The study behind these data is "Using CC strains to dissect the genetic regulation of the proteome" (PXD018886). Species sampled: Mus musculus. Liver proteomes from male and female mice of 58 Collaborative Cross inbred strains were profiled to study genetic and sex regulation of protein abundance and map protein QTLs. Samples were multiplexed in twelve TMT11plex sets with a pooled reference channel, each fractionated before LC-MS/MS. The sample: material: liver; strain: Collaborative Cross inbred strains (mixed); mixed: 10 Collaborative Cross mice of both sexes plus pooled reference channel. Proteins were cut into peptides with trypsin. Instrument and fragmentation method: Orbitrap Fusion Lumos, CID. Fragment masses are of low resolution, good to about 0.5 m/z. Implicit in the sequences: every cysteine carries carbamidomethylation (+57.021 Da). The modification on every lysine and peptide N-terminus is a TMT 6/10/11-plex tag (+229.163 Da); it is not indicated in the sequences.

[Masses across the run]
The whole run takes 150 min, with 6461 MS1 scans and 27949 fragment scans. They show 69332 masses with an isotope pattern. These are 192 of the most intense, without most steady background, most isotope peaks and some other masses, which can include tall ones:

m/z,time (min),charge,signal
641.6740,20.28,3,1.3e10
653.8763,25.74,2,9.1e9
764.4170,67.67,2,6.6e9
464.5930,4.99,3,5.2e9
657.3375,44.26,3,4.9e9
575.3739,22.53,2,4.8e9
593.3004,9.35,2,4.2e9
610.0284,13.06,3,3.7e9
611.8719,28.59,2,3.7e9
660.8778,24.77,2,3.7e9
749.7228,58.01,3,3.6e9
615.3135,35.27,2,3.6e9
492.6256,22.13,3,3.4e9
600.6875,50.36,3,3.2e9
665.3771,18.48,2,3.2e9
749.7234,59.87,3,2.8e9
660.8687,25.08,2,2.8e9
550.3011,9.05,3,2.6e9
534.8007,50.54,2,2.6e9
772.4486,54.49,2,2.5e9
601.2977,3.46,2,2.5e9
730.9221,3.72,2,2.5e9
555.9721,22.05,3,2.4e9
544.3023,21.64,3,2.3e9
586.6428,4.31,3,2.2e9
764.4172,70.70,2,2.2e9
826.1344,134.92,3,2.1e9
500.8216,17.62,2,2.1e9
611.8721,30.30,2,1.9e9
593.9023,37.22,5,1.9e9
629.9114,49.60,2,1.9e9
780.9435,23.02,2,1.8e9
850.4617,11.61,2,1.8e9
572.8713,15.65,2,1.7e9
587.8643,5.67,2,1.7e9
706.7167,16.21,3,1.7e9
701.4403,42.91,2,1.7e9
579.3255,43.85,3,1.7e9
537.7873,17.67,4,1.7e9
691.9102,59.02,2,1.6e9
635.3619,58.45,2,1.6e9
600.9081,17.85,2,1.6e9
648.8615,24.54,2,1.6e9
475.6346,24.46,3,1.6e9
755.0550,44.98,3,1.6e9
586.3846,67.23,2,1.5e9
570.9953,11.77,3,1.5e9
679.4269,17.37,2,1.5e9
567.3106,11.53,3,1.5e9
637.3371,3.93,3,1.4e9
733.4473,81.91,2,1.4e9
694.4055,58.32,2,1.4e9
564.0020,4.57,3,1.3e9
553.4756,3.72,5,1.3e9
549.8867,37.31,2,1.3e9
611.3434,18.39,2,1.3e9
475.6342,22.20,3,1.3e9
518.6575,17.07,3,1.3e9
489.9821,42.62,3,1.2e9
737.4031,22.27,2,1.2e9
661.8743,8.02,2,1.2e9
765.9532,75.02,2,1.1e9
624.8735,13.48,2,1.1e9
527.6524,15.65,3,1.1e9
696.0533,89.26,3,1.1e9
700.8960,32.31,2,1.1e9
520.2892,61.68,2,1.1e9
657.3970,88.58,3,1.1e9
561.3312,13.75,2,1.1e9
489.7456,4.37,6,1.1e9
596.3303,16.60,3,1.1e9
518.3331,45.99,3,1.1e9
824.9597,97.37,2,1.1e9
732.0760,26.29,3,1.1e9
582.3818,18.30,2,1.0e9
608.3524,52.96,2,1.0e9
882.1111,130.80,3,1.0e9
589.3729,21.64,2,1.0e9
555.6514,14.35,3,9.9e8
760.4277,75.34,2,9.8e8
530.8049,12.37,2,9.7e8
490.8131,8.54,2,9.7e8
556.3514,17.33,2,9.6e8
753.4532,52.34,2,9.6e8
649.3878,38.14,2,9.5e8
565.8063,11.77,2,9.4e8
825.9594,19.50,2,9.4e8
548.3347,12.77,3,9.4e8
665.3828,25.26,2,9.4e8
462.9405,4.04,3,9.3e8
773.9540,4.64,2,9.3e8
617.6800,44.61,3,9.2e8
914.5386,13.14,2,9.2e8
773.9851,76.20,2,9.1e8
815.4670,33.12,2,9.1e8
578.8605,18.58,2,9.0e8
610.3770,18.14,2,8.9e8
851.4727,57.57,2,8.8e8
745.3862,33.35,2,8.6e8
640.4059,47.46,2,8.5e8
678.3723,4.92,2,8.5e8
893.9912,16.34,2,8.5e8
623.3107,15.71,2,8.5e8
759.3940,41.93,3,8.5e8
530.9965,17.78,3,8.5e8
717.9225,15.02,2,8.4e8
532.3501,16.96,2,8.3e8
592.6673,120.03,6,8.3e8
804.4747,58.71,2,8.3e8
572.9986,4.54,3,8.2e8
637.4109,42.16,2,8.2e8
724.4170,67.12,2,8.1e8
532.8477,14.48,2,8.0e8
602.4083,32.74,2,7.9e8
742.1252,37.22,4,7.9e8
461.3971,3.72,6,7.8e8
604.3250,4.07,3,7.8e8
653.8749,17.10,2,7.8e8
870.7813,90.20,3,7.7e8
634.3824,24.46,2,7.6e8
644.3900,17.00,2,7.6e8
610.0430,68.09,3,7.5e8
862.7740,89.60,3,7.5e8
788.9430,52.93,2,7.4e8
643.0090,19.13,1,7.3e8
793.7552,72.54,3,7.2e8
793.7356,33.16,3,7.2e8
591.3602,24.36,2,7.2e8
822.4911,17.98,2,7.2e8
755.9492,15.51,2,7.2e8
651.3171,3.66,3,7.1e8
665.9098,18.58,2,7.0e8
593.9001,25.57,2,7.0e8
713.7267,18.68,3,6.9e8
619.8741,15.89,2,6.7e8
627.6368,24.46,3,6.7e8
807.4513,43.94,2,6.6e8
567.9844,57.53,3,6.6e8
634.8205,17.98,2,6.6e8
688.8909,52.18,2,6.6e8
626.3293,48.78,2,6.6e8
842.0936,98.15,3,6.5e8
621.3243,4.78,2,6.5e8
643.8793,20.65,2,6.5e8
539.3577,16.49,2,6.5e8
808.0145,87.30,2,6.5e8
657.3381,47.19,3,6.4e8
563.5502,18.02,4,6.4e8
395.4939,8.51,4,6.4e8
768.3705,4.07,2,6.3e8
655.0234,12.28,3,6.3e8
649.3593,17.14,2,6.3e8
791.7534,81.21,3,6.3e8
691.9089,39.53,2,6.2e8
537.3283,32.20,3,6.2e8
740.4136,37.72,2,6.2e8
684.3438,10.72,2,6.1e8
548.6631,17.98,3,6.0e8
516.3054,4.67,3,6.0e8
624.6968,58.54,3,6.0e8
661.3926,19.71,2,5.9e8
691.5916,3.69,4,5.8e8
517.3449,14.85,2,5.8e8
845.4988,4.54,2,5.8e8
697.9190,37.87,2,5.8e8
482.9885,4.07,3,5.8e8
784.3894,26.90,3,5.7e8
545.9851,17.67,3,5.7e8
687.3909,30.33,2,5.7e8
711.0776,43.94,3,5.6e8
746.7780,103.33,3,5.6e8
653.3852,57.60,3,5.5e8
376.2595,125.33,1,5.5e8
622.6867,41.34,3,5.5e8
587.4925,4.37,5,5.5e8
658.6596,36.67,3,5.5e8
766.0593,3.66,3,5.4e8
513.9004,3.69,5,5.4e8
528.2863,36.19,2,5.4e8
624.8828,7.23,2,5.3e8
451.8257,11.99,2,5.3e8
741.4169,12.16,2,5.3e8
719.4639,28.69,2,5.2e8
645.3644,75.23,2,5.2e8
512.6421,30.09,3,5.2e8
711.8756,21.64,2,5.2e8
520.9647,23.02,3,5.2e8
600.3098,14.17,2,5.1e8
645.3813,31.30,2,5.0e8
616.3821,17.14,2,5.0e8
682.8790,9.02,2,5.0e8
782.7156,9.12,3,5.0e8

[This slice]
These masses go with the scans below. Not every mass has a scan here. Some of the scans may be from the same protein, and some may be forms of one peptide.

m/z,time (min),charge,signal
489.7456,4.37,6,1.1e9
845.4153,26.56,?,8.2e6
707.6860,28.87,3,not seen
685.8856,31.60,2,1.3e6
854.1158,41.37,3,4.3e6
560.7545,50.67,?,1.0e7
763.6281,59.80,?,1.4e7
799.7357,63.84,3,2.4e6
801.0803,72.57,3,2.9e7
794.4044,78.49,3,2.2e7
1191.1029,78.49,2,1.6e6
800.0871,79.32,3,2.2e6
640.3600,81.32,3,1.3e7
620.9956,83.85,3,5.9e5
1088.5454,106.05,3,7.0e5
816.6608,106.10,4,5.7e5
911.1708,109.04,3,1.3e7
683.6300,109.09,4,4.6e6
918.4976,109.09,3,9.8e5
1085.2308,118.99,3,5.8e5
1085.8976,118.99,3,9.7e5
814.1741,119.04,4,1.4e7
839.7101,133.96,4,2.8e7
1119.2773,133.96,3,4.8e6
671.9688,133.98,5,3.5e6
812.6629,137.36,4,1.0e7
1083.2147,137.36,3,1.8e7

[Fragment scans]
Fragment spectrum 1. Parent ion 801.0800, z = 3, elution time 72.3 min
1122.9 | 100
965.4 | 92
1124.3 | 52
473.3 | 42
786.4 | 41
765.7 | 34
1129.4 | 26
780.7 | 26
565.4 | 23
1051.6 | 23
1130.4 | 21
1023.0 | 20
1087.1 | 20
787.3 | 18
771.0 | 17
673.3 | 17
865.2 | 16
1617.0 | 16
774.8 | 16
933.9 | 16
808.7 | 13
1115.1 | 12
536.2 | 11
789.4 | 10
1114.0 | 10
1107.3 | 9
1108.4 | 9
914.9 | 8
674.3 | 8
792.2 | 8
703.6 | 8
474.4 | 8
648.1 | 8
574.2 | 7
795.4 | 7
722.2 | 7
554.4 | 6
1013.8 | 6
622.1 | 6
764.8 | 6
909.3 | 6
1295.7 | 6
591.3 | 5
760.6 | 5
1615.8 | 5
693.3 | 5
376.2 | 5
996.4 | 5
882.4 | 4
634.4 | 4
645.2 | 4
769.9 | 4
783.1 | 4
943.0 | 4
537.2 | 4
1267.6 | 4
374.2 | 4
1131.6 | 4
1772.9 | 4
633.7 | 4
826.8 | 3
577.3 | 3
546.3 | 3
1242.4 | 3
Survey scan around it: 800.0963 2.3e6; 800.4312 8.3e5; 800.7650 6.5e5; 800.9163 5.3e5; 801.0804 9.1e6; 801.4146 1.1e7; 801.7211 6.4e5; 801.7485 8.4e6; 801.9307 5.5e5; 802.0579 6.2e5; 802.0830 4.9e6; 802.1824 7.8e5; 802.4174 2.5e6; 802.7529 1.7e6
Fragment assignments: nothing assigned
Potential peptides: no peptide assigned

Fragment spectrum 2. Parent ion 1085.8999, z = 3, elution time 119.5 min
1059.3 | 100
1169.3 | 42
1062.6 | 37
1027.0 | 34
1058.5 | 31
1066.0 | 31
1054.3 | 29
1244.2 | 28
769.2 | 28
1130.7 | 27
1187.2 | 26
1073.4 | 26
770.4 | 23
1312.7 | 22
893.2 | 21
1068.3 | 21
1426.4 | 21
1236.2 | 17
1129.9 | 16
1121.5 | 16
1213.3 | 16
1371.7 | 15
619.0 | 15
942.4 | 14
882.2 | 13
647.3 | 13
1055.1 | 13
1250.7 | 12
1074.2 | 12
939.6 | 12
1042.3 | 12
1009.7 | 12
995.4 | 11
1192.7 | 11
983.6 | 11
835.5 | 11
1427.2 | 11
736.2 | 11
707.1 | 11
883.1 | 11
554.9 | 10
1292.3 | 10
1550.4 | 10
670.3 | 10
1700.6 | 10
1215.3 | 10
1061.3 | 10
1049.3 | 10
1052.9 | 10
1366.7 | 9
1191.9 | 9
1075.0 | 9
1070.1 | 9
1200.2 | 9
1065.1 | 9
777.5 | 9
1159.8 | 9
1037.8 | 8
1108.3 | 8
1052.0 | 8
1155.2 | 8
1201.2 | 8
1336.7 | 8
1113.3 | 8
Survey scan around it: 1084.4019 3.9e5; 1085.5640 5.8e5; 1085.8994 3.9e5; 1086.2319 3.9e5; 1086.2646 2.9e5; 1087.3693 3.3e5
Fragment assignments: b8(2+) = 554.9 | b10(2+) = 647.3 | b4 = 670.3 | y6 = 769.2 | b12(2+) = 777.5 | y7 = 882.2 | b15(2+) = 942.4 | y8 = 995.4 | y17(2+) = 1009.7 | b25(3+) = 1027.0 | y18(2+) = 1073.4 | b8 = 1108.3 | b18(2+) = 1129.9 | y19(2+) = 1130.7 | y22(2+) = 1292.3 | y11 = 1371.7 | y14 = 1700.6
Potential peptides:
1. TLLIVSHDQGFLDDVCTDIIHLDTQR picked at isotope +2, probability 0.80
2. none of these, probability 0.20
Source protein: ATP-binding cassette sub-family F member 1 (Abcf1, Q6P542), if the peptide is right

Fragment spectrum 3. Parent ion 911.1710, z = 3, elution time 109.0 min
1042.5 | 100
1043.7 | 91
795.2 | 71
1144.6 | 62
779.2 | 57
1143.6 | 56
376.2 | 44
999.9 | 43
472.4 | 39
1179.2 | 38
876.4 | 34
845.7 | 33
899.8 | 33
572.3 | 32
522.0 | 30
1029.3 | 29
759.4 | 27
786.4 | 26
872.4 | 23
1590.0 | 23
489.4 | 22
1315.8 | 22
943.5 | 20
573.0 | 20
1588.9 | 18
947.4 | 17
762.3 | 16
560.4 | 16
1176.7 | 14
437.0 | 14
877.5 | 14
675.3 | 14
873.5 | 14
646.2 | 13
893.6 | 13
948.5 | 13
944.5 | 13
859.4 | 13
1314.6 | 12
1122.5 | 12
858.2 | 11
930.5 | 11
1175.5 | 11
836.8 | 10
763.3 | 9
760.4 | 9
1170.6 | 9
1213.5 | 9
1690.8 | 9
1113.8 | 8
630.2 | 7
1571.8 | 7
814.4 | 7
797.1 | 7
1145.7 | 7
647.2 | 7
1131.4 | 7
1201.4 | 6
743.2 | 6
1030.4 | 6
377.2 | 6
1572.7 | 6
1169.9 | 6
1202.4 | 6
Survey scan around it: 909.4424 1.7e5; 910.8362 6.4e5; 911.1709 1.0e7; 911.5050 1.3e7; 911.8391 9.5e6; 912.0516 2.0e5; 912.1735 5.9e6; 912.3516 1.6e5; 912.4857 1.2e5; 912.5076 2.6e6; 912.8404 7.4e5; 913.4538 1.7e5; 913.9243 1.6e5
Fragment assignments: y1 = 376.2 | y1 iso1 = 377.2 | b7(2+) = 472.4 | y2 = 489.4 | y3 = 560.4 | b9(2+) = 572.3 | b4 = 646.2 | b4 iso1 = 647.2 | y4 = 675.3 | b5 = 759.4 | b5 iso1 = 760.4 | y5 = 762.3 | y5 iso1 = 763.3 | b13(2+) = 779.2 | y13(2+) = 795.2 | y14(2+) = 845.7 | y6-17 = 859.4 | b6 = 872.4 | b6 iso1 = 873.5 | y6 = 876.4 | y6 iso1 = 877.5 | y16(2+) = 930.5 | b7 = 943.5 | b7 iso1 = 944.5 | y7 = 947.4 | y7 iso1 = 948.5 | b18(2+) = 1029.3 | b8 = 1042.5 | b20(2+) = 1122.5 | b9 or y20(2+) = 1143.6 | y9 = 1175.5 | y13-17 = 1571.8 | y13-17 iso1 = 1572.7
Potential peptides:
1. ESSLILAVTPANMDLANSDALK, probability 0.99
Source protein: Dynamin-2 (Dnm2, P39054)

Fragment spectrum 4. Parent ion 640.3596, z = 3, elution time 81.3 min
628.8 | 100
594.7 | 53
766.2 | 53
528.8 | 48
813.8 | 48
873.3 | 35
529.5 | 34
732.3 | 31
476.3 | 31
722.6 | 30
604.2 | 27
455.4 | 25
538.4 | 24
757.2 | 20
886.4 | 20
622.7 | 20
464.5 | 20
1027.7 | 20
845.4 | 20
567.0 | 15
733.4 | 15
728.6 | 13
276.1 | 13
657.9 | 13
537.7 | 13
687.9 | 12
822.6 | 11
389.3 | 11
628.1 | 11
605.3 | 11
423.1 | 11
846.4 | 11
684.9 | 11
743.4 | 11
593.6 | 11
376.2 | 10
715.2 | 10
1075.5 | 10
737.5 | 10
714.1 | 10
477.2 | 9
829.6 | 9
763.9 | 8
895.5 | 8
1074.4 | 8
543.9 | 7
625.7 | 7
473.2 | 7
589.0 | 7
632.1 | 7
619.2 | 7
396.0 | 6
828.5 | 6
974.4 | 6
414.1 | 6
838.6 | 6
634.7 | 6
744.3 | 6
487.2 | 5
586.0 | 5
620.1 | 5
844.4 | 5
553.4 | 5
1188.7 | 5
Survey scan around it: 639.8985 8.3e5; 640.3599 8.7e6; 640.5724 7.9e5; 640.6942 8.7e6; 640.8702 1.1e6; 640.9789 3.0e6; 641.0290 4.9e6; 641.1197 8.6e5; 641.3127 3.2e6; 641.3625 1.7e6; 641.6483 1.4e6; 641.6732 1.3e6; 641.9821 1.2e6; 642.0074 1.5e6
Fragment assignments: y2 = 276.1 | y3 = 389.3 | b7(2+) = 473.2 | y4 = 476.3 | y4 iso1 = 477.2 | a3 = 487.2 | b8-18(2+) = 528.8 | b8(2+) = 537.7 | y9(2+) = 538.4 | y10(2+) = 589.0 | b9(2+) = 594.7 | y5 = 604.2 | y5 iso1 = 605.3 | b11(2+) = 722.6 | y6 = 732.3 | y6 iso1 = 733.4 | b5 = 743.4 | b12(2+) = 766.2 | b13(2+) = 822.6 | y7-17 = 828.5 | b6 = 844.4 | y7 = 845.4 | y7 iso1 = 846.4 | b14(2+) = 873.3 | y8 = 974.4 | b8 = 1074.4 | y9 = 1075.5
Potential peptides:
1. AITEVTTELQQSLTR, probability 0.99
Source protein: FERM, ARHGEF and pleckstrin domain-containing protein 2 (Farp2, Q91VS8)

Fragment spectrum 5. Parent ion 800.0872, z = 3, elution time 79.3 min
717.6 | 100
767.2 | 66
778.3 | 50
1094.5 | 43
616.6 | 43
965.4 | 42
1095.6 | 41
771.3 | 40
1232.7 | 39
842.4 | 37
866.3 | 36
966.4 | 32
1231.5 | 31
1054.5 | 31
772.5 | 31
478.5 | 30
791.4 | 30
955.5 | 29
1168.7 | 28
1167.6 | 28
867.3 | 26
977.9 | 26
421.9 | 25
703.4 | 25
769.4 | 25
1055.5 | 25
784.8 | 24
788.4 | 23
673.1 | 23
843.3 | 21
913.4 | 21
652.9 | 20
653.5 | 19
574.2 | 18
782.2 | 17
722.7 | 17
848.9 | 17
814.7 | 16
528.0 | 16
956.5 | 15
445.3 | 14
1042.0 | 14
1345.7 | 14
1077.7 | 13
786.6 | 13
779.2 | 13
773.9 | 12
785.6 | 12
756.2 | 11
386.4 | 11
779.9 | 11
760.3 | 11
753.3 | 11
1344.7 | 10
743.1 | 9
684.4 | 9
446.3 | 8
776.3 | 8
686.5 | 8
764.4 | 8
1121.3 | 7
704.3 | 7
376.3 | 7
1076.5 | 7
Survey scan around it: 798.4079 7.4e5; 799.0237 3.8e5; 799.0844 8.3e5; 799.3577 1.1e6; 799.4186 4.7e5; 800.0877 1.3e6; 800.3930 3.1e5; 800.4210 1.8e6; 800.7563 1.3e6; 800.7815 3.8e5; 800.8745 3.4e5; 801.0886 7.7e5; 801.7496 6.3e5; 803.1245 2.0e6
Fragment assignments: y5 = 445.3 | y6 = 574.2 | y11(2+) = 616.6 | b10(2+) = 652.9 | y7 = 703.4 | y7 iso1 = 704.3 | b11(2+) = 717.6 | b5-18 = 753.3 | b12(2+) = 767.2 | b5 = 771.3 | y15(2+) = 814.7 | b6 = 842.4 | b6 iso1 = 843.3 | b13(2+) = 848.9 | y8 = 866.3 | y8 iso1 = 867.3 | b14(2+) = 913.4 | b7 = 955.5 | b7 iso1 = 956.5 | y9 = 965.4 | y9 iso1 = 966.4 | b15(2+) = 977.9 | b17(2+) = 1042.0 | b8 = 1054.5 | b8 iso1 = 1055.5 | y10-18 = 1076.5 | y10 = 1094.5 | b9 = 1167.6 | y11 = 1231.5 | y12 = 1344.7
Potential peptides:
1. DTPLDAIVIHEVYEEGAAAR, probability 0.99
Source protein: InaD-like protein (Patj, Q63ZW7)

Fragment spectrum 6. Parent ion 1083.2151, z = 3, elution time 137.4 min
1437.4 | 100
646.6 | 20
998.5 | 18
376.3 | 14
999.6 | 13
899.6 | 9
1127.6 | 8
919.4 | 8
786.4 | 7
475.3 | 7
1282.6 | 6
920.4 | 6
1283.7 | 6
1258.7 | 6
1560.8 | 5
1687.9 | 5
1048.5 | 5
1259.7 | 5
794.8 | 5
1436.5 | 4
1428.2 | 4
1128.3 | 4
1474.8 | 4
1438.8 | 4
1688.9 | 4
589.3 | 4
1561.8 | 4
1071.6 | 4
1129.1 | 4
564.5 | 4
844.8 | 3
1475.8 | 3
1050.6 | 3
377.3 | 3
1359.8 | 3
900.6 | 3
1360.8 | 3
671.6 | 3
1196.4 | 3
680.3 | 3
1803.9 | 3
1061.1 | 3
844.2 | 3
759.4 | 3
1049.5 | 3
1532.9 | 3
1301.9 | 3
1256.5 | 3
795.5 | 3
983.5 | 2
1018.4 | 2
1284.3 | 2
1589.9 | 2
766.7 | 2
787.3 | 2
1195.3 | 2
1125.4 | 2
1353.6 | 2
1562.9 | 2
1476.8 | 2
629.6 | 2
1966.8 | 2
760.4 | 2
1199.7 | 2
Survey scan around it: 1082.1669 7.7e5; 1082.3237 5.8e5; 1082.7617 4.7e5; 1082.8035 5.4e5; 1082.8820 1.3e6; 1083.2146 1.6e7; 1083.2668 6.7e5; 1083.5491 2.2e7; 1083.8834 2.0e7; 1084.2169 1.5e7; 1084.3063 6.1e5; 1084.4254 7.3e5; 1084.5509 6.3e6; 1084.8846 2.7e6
Fragment assignments: y1 = 376.3 | y1 iso1 = 377.3 | y2 = 475.3 | y3 = 589.3 | y4 = 646.6 | y5 = 759.4 | b12(2+) = 766.7 | b5 = 786.4 | b5 iso1 = 787.3 | b6 = 899.6 | b6 iso1 = 900.6 | y6 = 919.4 | y6 iso1 = 920.4 | b16(2+) = 983.5 | b7 = 998.5 | b7 iso1 = 999.6 | y7 = 1048.5 | y7 iso1 = 1049.5 | y17(2+) = 1061.1 | b8 = 1127.6 | b9 = 1258.7 | b9 iso1 = 1259.7 | y9 = 1282.6 | y9 iso1 = 1283.7 | b10 = 1359.8 | b10 iso1 = 1360.8 | b11 = 1474.8 | b11 iso1 = 1475.8 | y11 = 1560.8 | y11 iso1 = 1561.8 | b14 = 1687.9 | b14 iso1 = 1688.9
Potential peptides:
1. SIQEVLVEMTDGGVDYSFECIGNVK, probability 0.99
Source protein: Alcohol dehydrogenase class-3 (Adh5, P28474)

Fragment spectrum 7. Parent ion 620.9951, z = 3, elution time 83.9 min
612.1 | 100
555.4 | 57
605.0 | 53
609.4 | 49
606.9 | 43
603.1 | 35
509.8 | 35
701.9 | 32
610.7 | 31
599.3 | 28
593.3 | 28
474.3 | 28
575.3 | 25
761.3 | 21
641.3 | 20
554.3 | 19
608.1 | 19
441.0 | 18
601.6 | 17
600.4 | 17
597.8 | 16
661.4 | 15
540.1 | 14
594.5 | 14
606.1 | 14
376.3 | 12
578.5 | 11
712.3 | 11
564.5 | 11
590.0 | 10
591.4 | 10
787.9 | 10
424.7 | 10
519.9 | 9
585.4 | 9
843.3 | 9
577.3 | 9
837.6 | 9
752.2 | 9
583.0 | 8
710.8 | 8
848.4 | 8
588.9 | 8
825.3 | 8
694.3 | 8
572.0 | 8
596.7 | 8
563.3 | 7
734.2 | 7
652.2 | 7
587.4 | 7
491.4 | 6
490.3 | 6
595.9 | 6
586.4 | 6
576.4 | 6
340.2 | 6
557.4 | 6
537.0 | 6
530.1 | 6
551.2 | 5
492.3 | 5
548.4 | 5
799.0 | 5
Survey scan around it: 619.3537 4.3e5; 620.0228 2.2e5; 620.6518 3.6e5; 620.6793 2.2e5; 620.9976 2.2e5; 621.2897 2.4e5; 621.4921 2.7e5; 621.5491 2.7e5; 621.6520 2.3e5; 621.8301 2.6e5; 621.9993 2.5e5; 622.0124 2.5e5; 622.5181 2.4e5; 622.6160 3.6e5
Fragment assignments: y3 = 340.2 | y4 = 441.0 | b7(2+) = 509.8 | y5 = 540.1 | b8(2+) = 575.3 | b3 = 591.4 | b9(2+) = 610.7 | y6 = 641.3 | b10(2+) = 661.4 | y7-18 = 694.3 | b11-18(2+) = 701.9 | b11(2+) = 710.8 | y7 = 712.3 | b12(2+) = 761.3 | y8 = 843.3 | b5 = 848.4
Potential peptides:
1. YTPEQVAMATVTALH, probability 0.90
Source protein: Fructose-bisphosphate aldolase B (Aldob, Q91Y97)

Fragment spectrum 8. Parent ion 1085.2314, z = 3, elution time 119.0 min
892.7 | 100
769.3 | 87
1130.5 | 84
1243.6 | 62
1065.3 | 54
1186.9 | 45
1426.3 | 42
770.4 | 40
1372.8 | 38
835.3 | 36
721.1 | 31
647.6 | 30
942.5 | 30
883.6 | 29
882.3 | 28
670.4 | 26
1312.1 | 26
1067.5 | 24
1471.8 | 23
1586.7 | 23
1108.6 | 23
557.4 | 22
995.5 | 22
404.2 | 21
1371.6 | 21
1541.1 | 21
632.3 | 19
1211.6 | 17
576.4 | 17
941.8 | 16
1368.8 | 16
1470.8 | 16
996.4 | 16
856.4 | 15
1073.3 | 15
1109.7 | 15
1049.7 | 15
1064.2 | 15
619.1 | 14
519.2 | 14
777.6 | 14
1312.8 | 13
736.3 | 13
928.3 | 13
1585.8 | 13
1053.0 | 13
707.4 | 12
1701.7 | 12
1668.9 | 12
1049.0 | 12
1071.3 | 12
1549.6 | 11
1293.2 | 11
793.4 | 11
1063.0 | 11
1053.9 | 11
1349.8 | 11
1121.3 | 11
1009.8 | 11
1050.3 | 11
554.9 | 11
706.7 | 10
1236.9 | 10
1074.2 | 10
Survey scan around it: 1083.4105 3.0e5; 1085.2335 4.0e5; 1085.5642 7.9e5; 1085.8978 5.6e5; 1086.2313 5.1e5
Fragment assignments: y3 = 404.2 | y4 = 519.2 | b8(2+) = 554.9 | b3 = 557.4 | b9(2+) = 619.1 | y5 = 632.3 | b10(2+) = 647.6 | b4 = 670.4 | b11(2+) = 721.1 | y6 = 769.3 | y6 iso1 = 770.4 | b12(2+) = 777.6 | y13(2+) = 793.4 | b13(2+) = 835.3 | b6 = 856.4 | y7 = 882.3 | b14-18(2+) = 883.6 | b14(2+) = 892.7 | b15(2+) = 942.5 | y8 = 995.5 | y8 iso1 = 996.4 | y17(2+) = 1009.8 | b8 = 1108.6 | b8 iso1 = 1109.7 | b18(2+) = 1130.5 | b19(2+) = 1186.9 | y10 = 1211.6 | y21(2+) or b20(2+) = 1243.6 | b21(2+) = 1312.1 | y11 = 1371.6 | y12 = 1470.8 | y13 = 1585.8 | b13 = 1668.9
Potential peptides:
1. TLLIVSHDQGFLDDVCTDIIHLDTQR, probability 0.99
Source protein: ATP-binding cassette sub-family F member 1 (Abcf1, Q6P542)

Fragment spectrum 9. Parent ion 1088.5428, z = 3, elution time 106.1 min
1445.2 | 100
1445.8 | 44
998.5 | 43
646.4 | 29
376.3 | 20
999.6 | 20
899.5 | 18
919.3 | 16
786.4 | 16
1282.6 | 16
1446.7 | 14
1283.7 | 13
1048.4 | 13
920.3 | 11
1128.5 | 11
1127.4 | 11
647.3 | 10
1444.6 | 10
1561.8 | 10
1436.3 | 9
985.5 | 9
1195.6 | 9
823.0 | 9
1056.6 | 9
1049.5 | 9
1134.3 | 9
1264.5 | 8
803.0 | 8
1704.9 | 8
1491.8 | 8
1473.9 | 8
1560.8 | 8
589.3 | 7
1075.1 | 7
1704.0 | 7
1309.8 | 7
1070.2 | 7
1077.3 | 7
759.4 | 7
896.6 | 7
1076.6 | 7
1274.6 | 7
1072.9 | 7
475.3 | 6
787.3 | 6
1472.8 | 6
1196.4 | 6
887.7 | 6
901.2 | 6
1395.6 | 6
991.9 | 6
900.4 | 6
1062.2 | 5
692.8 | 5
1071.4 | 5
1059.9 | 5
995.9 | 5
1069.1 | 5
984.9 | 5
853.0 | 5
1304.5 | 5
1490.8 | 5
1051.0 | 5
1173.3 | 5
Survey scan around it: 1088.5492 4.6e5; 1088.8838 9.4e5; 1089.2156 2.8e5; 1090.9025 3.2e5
Against scan 6, this peptide measures about 15.98 Da heavier. Recurring here: that scan's y2, y3, y4, y5, y6, y7, y9 and y11. Moved by the same mass, divided by the ion's charge: that scan's b9 to 1274.6, b11 to 1490.8, y17(2+) to 1069.1.
Fragment assignments: y1 = 376.3 | y2 = 475.3 | y3 = 589.3 | y4 = 646.4 | y4 iso1 = 647.3 | y5 = 759.4 | b5 = 786.4 | b5 iso1 = 787.3 | b13(2+) = 803.0 | b6 = 899.5 | b6 iso1 = 900.4 | y6 = 919.3 | y6 iso1 = 920.3 | y16(2+) = 995.9 | b7 = 998.5 | b7 iso1 = 999.6 | y7 = 1048.4 | y7 iso1 = 1049.5 | y17-18(2+) = 1059.9 | y17(2+) = 1069.1 | b8 = 1127.4 | y8 = 1195.6 | y9-18 = 1264.5 | b9 = 1274.6 | y9 = 1282.6 | y9 iso1 = 1283.7 | b21(2+) = 1309.8 | b24(2+) = 1444.6 | y10 = 1445.8 | y10 iso1 = 1446.7 | b11-18 = 1472.8 | b11 = 1490.8 | y11 = 1560.8
Potential peptides:
1. SIQEVLVEM[Oxidation]TDGGVDYSFECIGNVK, probability 0.99
Source protein: Alcohol dehydrogenase class-3 (Adh5, P28474)

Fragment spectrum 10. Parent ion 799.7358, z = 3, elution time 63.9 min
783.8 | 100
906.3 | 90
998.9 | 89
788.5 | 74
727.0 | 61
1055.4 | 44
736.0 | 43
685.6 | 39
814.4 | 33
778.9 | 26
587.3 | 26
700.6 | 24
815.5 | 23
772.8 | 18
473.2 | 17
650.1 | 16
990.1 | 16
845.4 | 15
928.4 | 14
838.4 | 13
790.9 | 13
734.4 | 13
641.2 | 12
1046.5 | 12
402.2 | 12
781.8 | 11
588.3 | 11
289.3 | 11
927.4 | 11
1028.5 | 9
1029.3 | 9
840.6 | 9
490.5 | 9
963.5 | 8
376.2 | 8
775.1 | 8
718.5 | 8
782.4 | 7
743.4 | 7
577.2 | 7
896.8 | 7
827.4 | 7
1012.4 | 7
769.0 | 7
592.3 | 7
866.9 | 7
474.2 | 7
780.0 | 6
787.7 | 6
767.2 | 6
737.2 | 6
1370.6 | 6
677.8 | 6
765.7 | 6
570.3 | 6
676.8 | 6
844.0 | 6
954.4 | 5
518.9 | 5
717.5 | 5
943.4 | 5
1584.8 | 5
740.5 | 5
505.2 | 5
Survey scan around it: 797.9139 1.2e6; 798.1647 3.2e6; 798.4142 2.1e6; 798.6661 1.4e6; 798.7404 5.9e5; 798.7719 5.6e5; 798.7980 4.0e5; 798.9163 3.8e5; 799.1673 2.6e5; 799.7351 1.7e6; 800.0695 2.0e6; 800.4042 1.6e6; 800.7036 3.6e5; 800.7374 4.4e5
Fragment assignments: b3(2+) or y2 = 289.3 | y3 = 402.2 | y4 = 473.2 | y4 iso1 = 474.2 | y5-17 = 570.3 | b3 = 577.2 | y5 = 587.3 | y5 iso1 = 588.3 | b10-18(2+) or b10-17(2+) = 641.2 | b10(2+) = 650.1 | b11(2+) = 685.6 | b12-18(2+) = 727.0 | b12(2+) = 736.0 | b13-18(2+) = 783.8 | y7 = 814.4 | b6 = 838.4 | b14-18(2+) = 840.6 | y15-17(2+) or y15-18(2+) = 845.4 | b15-18(2+) = 896.8 | b15(2+) = 906.3 | y8 = 927.4 | b16(2+) = 963.5 | b17(2+) = 998.9 | y9 = 1028.5 | b18(2+) = 1055.4
Potential peptides:
1. FLSGGM[Oxidation]SEEDATLNLNAINR, probability 0.90
Source protein: Fructose-bisphosphate aldolase B (Aldob, Q91Y97)

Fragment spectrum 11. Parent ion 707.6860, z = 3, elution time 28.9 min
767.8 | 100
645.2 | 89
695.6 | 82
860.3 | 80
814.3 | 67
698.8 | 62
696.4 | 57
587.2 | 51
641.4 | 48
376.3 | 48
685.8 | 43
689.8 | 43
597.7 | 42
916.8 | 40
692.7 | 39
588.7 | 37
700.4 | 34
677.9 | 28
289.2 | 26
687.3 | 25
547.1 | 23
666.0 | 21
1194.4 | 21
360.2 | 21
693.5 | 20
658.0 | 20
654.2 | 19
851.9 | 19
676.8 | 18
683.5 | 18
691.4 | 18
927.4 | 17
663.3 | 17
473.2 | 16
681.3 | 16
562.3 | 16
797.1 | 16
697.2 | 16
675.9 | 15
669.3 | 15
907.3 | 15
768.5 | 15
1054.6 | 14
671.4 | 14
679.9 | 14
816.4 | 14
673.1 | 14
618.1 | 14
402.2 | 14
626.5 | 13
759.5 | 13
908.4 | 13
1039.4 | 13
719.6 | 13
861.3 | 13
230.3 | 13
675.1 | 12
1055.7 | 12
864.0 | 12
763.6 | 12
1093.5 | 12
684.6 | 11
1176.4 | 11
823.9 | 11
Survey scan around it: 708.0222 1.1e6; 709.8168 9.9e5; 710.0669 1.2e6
Relative to scan 10, this peptide measures about 276.15 Da lighter. Shared peaks include that scan's y3, y4, y5, y7 and y8. Moved by the same mass, divided by the ion's charge: scan 10's b6 to 562.3 (b4 here), b11(2+) to 547.1 (b9(2+) here), b12(2+) to 597.7 (b10(2+) here), b15(2+) to 767.8 (b13(2+) here), b17(2+) to 860.3 (b15(2+) here).
Fragment assignments: y2 or a1 = 289.2 | y3 = 402.2 | y4 = 473.2 | b9(2+) = 547.1 | b4 = 562.3 | y5 = 587.2 | b10-18(2+) = 588.7 | b10(2+) = 597.7 | b11-18(2+) = 645.2 | b11(2+) = 654.2 | y6 = 700.4 | b13(2+) = 767.8 | y7 = 814.3 | b15(2+) = 860.3 | b7 = 907.3 | b16(2+) = 916.8 | y8 = 927.4 | b9 = 1093.5 | b10-18 = 1176.4 | b10 = 1194.4
Potential peptides:
1. SGGMSEEDATLNLNAINR, probability 0.99
Source protein: Fructose-bisphosphate aldolase B (Aldob, Q91Y97)

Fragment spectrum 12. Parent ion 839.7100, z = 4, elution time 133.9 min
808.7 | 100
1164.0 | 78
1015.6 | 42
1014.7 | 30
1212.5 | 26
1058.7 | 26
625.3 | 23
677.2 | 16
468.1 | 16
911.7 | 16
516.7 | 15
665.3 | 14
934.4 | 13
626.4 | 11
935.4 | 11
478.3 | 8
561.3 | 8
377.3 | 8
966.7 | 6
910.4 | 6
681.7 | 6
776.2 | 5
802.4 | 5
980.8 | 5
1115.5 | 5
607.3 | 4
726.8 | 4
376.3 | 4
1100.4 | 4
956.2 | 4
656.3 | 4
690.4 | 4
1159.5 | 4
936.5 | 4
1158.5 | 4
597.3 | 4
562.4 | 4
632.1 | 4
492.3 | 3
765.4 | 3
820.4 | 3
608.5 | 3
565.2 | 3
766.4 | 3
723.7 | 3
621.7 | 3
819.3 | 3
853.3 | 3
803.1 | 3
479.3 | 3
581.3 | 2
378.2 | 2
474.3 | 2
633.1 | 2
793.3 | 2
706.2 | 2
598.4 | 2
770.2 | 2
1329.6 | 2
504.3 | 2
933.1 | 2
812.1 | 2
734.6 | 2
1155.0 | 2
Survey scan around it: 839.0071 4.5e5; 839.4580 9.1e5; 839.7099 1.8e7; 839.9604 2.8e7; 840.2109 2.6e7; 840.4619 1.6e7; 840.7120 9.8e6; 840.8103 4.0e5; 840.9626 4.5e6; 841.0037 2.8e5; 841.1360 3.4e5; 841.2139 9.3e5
Fragment assignments: y1 = 376.3 | b1 = 377.3 | b1 iso1 = 378.2 | b2 = 478.3 | b2 iso1 = 479.3 | y2 = 504.3 | y3 = 561.3 | y3 iso1 = 562.4 | a3 = 597.3 | b3-18 = 607.3 | b3 = 625.3 | b3 iso1 = 626.4 | y17(3+) = 677.2 | y4 = 690.4 | b5-18 = 819.3 | y5 = 853.3 | y6 = 910.4 | b6 = 934.4 | y17(2+) = 1014.7 | y8 = 1158.5
Potential peptides:
1. FTFPDPPPLSPPVLGLHGVTFGYEGQK, probability 0.99
Source protein: ATP-binding cassette sub-family F member 1 (Abcf1, Q6P542)

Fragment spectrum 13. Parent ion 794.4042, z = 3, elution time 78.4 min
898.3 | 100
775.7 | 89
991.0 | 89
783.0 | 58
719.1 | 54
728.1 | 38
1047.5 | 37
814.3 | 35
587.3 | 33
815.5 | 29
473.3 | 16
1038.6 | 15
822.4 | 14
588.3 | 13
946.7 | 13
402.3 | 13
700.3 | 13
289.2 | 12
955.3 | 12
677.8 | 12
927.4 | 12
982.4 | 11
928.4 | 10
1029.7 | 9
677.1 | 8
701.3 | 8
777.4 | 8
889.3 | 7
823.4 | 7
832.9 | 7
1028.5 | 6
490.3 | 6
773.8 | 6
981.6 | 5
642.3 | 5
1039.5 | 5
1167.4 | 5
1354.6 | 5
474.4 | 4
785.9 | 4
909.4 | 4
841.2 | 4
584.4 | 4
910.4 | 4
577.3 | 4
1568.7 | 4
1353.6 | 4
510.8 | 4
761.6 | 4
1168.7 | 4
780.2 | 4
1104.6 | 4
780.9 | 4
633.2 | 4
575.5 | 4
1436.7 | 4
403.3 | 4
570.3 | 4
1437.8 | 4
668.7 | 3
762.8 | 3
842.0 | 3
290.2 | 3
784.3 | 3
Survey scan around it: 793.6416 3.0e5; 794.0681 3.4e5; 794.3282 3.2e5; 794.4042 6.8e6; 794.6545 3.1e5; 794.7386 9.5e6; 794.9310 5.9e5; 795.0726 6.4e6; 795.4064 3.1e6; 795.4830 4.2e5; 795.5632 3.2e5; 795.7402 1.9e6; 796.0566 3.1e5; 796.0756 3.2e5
Compared with scan 10, the neutral mass is about 15.99 Da lighter. Recurring here: scan 10's b3, y3, y4, y5, y7, y8 and y9. Moved by the same mass, divided by the ion's charge: scan 10's b6 to 822.4, b11(2+) to 677.8, b12(2+) to 728.1, b15(2+) to 898.3, b16(2+) to 955.3.
Fragment assignments: y2 = 289.2 | y3 = 402.3 | y3 iso1 = 403.3 | y4 = 473.3 | y4 iso1 = 474.4 | b2 = 490.3 | y5-17 = 570.3 | b3 = 577.3 | y5 = 587.3 | y5 iso1 = 588.3 | b11(2+) = 677.8 | y6 = 700.3 | b12-18(2+) = 719.1 | b12(2+) = 728.1 | b13-18(2+) = 775.7 | b13(2+) = 784.3 | y7 = 814.3 | b6 = 822.4 | b6 iso1 = 823.4 | b15(2+) = 898.3 | b7 = 909.4 | y8 = 927.4 | y18(2+) = 946.7 | b16(2+) = 955.3 | b17-18(2+) = 981.6 | b17(2+) = 991.0 | y9 = 1028.5 | b8 = 1038.6 | b8 iso1 = 1039.5 | b9 = 1167.4 | b11 = 1353.6 | b12-18 = 1436.7 | b12-18 iso1 = 1437.8
Potential peptides:
1. FLSGGMSEEDATLNLNAINR, probability 0.99
Source protein: Fructose-bisphosphate aldolase B (Aldob, Q91Y97)

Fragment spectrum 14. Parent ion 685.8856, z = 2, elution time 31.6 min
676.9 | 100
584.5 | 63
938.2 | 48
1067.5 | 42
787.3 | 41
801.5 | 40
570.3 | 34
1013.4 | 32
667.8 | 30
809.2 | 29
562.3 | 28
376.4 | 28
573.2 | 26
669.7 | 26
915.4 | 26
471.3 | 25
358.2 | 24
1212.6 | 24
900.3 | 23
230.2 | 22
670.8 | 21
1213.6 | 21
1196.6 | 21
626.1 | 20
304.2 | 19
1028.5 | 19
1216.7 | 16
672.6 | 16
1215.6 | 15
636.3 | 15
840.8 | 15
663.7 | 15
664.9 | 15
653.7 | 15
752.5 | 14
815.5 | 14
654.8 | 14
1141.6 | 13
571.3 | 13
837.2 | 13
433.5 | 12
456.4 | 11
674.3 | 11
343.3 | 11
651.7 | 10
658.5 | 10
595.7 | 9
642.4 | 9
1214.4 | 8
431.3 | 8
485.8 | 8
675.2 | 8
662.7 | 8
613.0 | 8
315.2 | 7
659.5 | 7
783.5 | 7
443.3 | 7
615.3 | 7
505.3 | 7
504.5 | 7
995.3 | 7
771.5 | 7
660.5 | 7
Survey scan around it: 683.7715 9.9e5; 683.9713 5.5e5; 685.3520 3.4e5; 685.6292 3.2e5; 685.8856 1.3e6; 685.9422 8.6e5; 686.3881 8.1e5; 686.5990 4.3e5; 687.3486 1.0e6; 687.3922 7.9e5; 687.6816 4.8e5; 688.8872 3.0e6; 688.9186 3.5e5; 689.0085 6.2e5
Fragment assignments: y2 = 304.2 | b1 = 358.2 | a2 = 443.3 | b2 = 471.3 | b3 = 584.5 | p-18(2+) = 676.9 | b5 = 752.5 | y6 = 787.3 | y7 = 900.3 | y8 = 1013.4 | b7 = 1067.5 | b8 = 1196.6
Potential peptides:
1. QLLPAWEER, probability 0.99
Source protein: Putative ATP-dependent RNA helicase DHX57 (Dhx57, Q6P5D3)

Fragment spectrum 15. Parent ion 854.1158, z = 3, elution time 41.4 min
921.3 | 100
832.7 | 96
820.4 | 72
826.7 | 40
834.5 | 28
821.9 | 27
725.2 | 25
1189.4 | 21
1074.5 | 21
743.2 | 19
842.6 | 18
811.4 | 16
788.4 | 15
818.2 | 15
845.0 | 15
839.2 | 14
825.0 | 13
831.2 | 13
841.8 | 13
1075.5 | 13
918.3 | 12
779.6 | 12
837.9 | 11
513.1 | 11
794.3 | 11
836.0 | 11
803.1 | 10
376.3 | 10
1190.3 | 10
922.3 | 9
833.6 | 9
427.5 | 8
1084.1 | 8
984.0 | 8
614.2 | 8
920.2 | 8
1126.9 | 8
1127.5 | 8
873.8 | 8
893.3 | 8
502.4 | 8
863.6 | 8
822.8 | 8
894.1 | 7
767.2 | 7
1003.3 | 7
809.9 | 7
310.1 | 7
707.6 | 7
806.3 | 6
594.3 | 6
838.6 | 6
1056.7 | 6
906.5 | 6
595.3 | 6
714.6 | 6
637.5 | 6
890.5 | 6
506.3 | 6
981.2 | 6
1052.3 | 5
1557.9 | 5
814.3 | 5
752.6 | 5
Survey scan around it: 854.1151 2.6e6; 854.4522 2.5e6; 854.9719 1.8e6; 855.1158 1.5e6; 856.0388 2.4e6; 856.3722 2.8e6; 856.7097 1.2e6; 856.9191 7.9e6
Fragment assignments: y1 = 376.3 | y6(2+) = 502.4 | y2 = 513.1 | b3 = 594.3 | y3 = 614.2 | b4 = 725.2 | y4 = 743.2 | b13(2+) = 779.6 | a5 = 794.3 | y13-18(2+) = 811.4 | y13(2+) = 820.4 | b14-18(2+) = 826.7 | b14(2+) = 836.0 | a6 = 893.3 | y15(2+) = 918.3 | b6 = 921.3 | b6 iso1 = 922.3 | y16(2+) = 984.0 | y6 = 1003.3 | b18-18(2+) or y18(2+) = 1084.1 | b13 = 1557.9
Potential peptides:
1. YNSMPVPGPNGTILM[Oxidation]ETHK, probability 0.99
Source protein: High affinity copper uptake protein 1 (Slc31a1, Q8K211)

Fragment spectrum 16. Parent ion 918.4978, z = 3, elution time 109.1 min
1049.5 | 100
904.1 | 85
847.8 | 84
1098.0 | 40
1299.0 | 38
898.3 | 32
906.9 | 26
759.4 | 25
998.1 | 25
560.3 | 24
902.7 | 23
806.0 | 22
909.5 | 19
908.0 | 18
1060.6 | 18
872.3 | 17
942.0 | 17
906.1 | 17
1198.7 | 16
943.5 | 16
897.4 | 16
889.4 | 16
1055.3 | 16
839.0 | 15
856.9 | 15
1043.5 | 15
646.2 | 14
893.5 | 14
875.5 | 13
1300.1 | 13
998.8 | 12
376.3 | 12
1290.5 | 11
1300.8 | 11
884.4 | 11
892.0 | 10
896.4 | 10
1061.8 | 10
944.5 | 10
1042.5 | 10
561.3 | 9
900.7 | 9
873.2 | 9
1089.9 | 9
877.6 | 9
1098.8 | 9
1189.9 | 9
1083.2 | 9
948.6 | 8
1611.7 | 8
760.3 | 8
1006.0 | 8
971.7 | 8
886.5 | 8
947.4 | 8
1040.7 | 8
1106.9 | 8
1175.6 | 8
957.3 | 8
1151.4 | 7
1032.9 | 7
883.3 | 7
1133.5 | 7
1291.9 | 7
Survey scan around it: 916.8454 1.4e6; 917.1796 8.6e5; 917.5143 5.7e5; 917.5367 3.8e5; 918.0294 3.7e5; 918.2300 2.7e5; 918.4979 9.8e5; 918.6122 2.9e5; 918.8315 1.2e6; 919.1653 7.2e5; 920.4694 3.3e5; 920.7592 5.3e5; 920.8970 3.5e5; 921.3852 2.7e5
Fragment assignments: y1 = 376.3 | y3 = 560.3 | y3 iso1 = 561.3 | b4 = 646.2 | b5 = 759.4 | b5 iso1 = 760.3 | y13(2+) = 806.0 | b14(2+) = 847.8 | y14(2+) = 856.9 | b15(2+) = 904.1 | y15(2+) = 906.1 | b7 = 943.5 | b7 iso1 = 944.5 | y7 = 947.4 | y17(2+) = 998.1 | b8 or y8-18 = 1042.5 | y8-17 = 1043.5 | y8 = 1060.6 | y8 iso1 = 1061.8 | b19(2+) = 1098.0 | b20(2+) = 1133.5
Potential peptides:
1. ESSLILAVTPANMDLANSDALK with a sodium ion in place of a proton (+21.982 Da); the site is not settled, probability 0.40
2. none of these, probability 0.60
Source protein: Dynamin-2 (Dnm2, P39054), if the peptide is right

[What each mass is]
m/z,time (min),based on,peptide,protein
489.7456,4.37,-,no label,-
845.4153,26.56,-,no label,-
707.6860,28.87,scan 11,SGGMSEEDATLNLNAINR,Aldob
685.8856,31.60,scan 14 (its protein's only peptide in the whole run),QLLPAWEER,Dhx57 (rests on one peptide)
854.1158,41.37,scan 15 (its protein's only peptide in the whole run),YNSMPVPGPNGTILM[Oxidation]ETHK,Slc31a1 (rests on one peptide)
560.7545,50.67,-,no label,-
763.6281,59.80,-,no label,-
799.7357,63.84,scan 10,FLSGGM[Oxidation]SEEDATLNLNAINR,Aldob
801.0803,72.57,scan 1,no label,-
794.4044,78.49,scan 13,FLSGGMSEEDATLNLNAINR,Aldob
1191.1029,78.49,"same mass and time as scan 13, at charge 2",FLSGGMSEEDATLNLNAINR,Aldob
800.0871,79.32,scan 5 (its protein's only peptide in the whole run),DTPLDAIVIHEVYEEGAAAR,Patj (rests on one peptide)
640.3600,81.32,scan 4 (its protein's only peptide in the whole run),AITEVTTELQQSLTR,Farp2 (rests on one peptide)
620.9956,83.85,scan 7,YTPEQVAMATVTALH,Aldob
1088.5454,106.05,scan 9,SIQEVLVEM[Oxidation]TDGGVDYSFECIGNVK,Adh5
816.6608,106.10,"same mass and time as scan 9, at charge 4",SIQEVLVEM[Oxidation]TDGGVDYSFECIGNVK,Adh5
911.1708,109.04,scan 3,ESSLILAVTPANMDLANSDALK,Dnm2
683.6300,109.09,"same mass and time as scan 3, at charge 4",ESSLILAVTPANMDLANSDALK,Dnm2
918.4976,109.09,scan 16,"ESSLILAVTPANMDLANSDALK and a sodium ion in place of a proton (+21.982 Da), position not fixed by the fragments (only a guess)","Dnm2, if the peptide is right"
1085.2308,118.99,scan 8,TLLIVSHDQGFLDDVCTDIIHLDTQR,Abcf1
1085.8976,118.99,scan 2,TLLIVSHDQGFLDDVCTDIIHLDTQR picked at isotope +2 (uncertain),"Abcf1, if the peptide is right"
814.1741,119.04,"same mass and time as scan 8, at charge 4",TLLIVSHDQGFLDDVCTDIIHLDTQR,Abcf1
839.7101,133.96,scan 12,FTFPDPPPLSPPVLGLHGVTFGYEGQK,Abcf1
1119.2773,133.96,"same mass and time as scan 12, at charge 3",FTFPDPPPLSPPVLGLHGVTFGYEGQK,Abcf1
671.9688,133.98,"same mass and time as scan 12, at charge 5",FTFPDPPPLSPPVLGLHGVTFGYEGQK,Abcf1
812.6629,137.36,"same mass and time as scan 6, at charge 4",SIQEVLVEMTDGGVDYSFECIGNVK,Adh5
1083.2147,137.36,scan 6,SIQEVLVEMTDGGVDYSFECIGNVK,Adh5

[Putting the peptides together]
- Scans 7, 10, 11 and 13: 3 peptides of Fructose-bisphosphate aldolase B (Aldob, Q91Y97). These scans cover residues 244-258 and 270-289 of its 364 residues.
- Scans 8 and 12: 2 peptides of ATP-binding cassette sub-family F member 1 (Abcf1, Q6P542). These scans cover residues 492-517 and 604-630 of its 837 residues. Scan 2 may belong here too.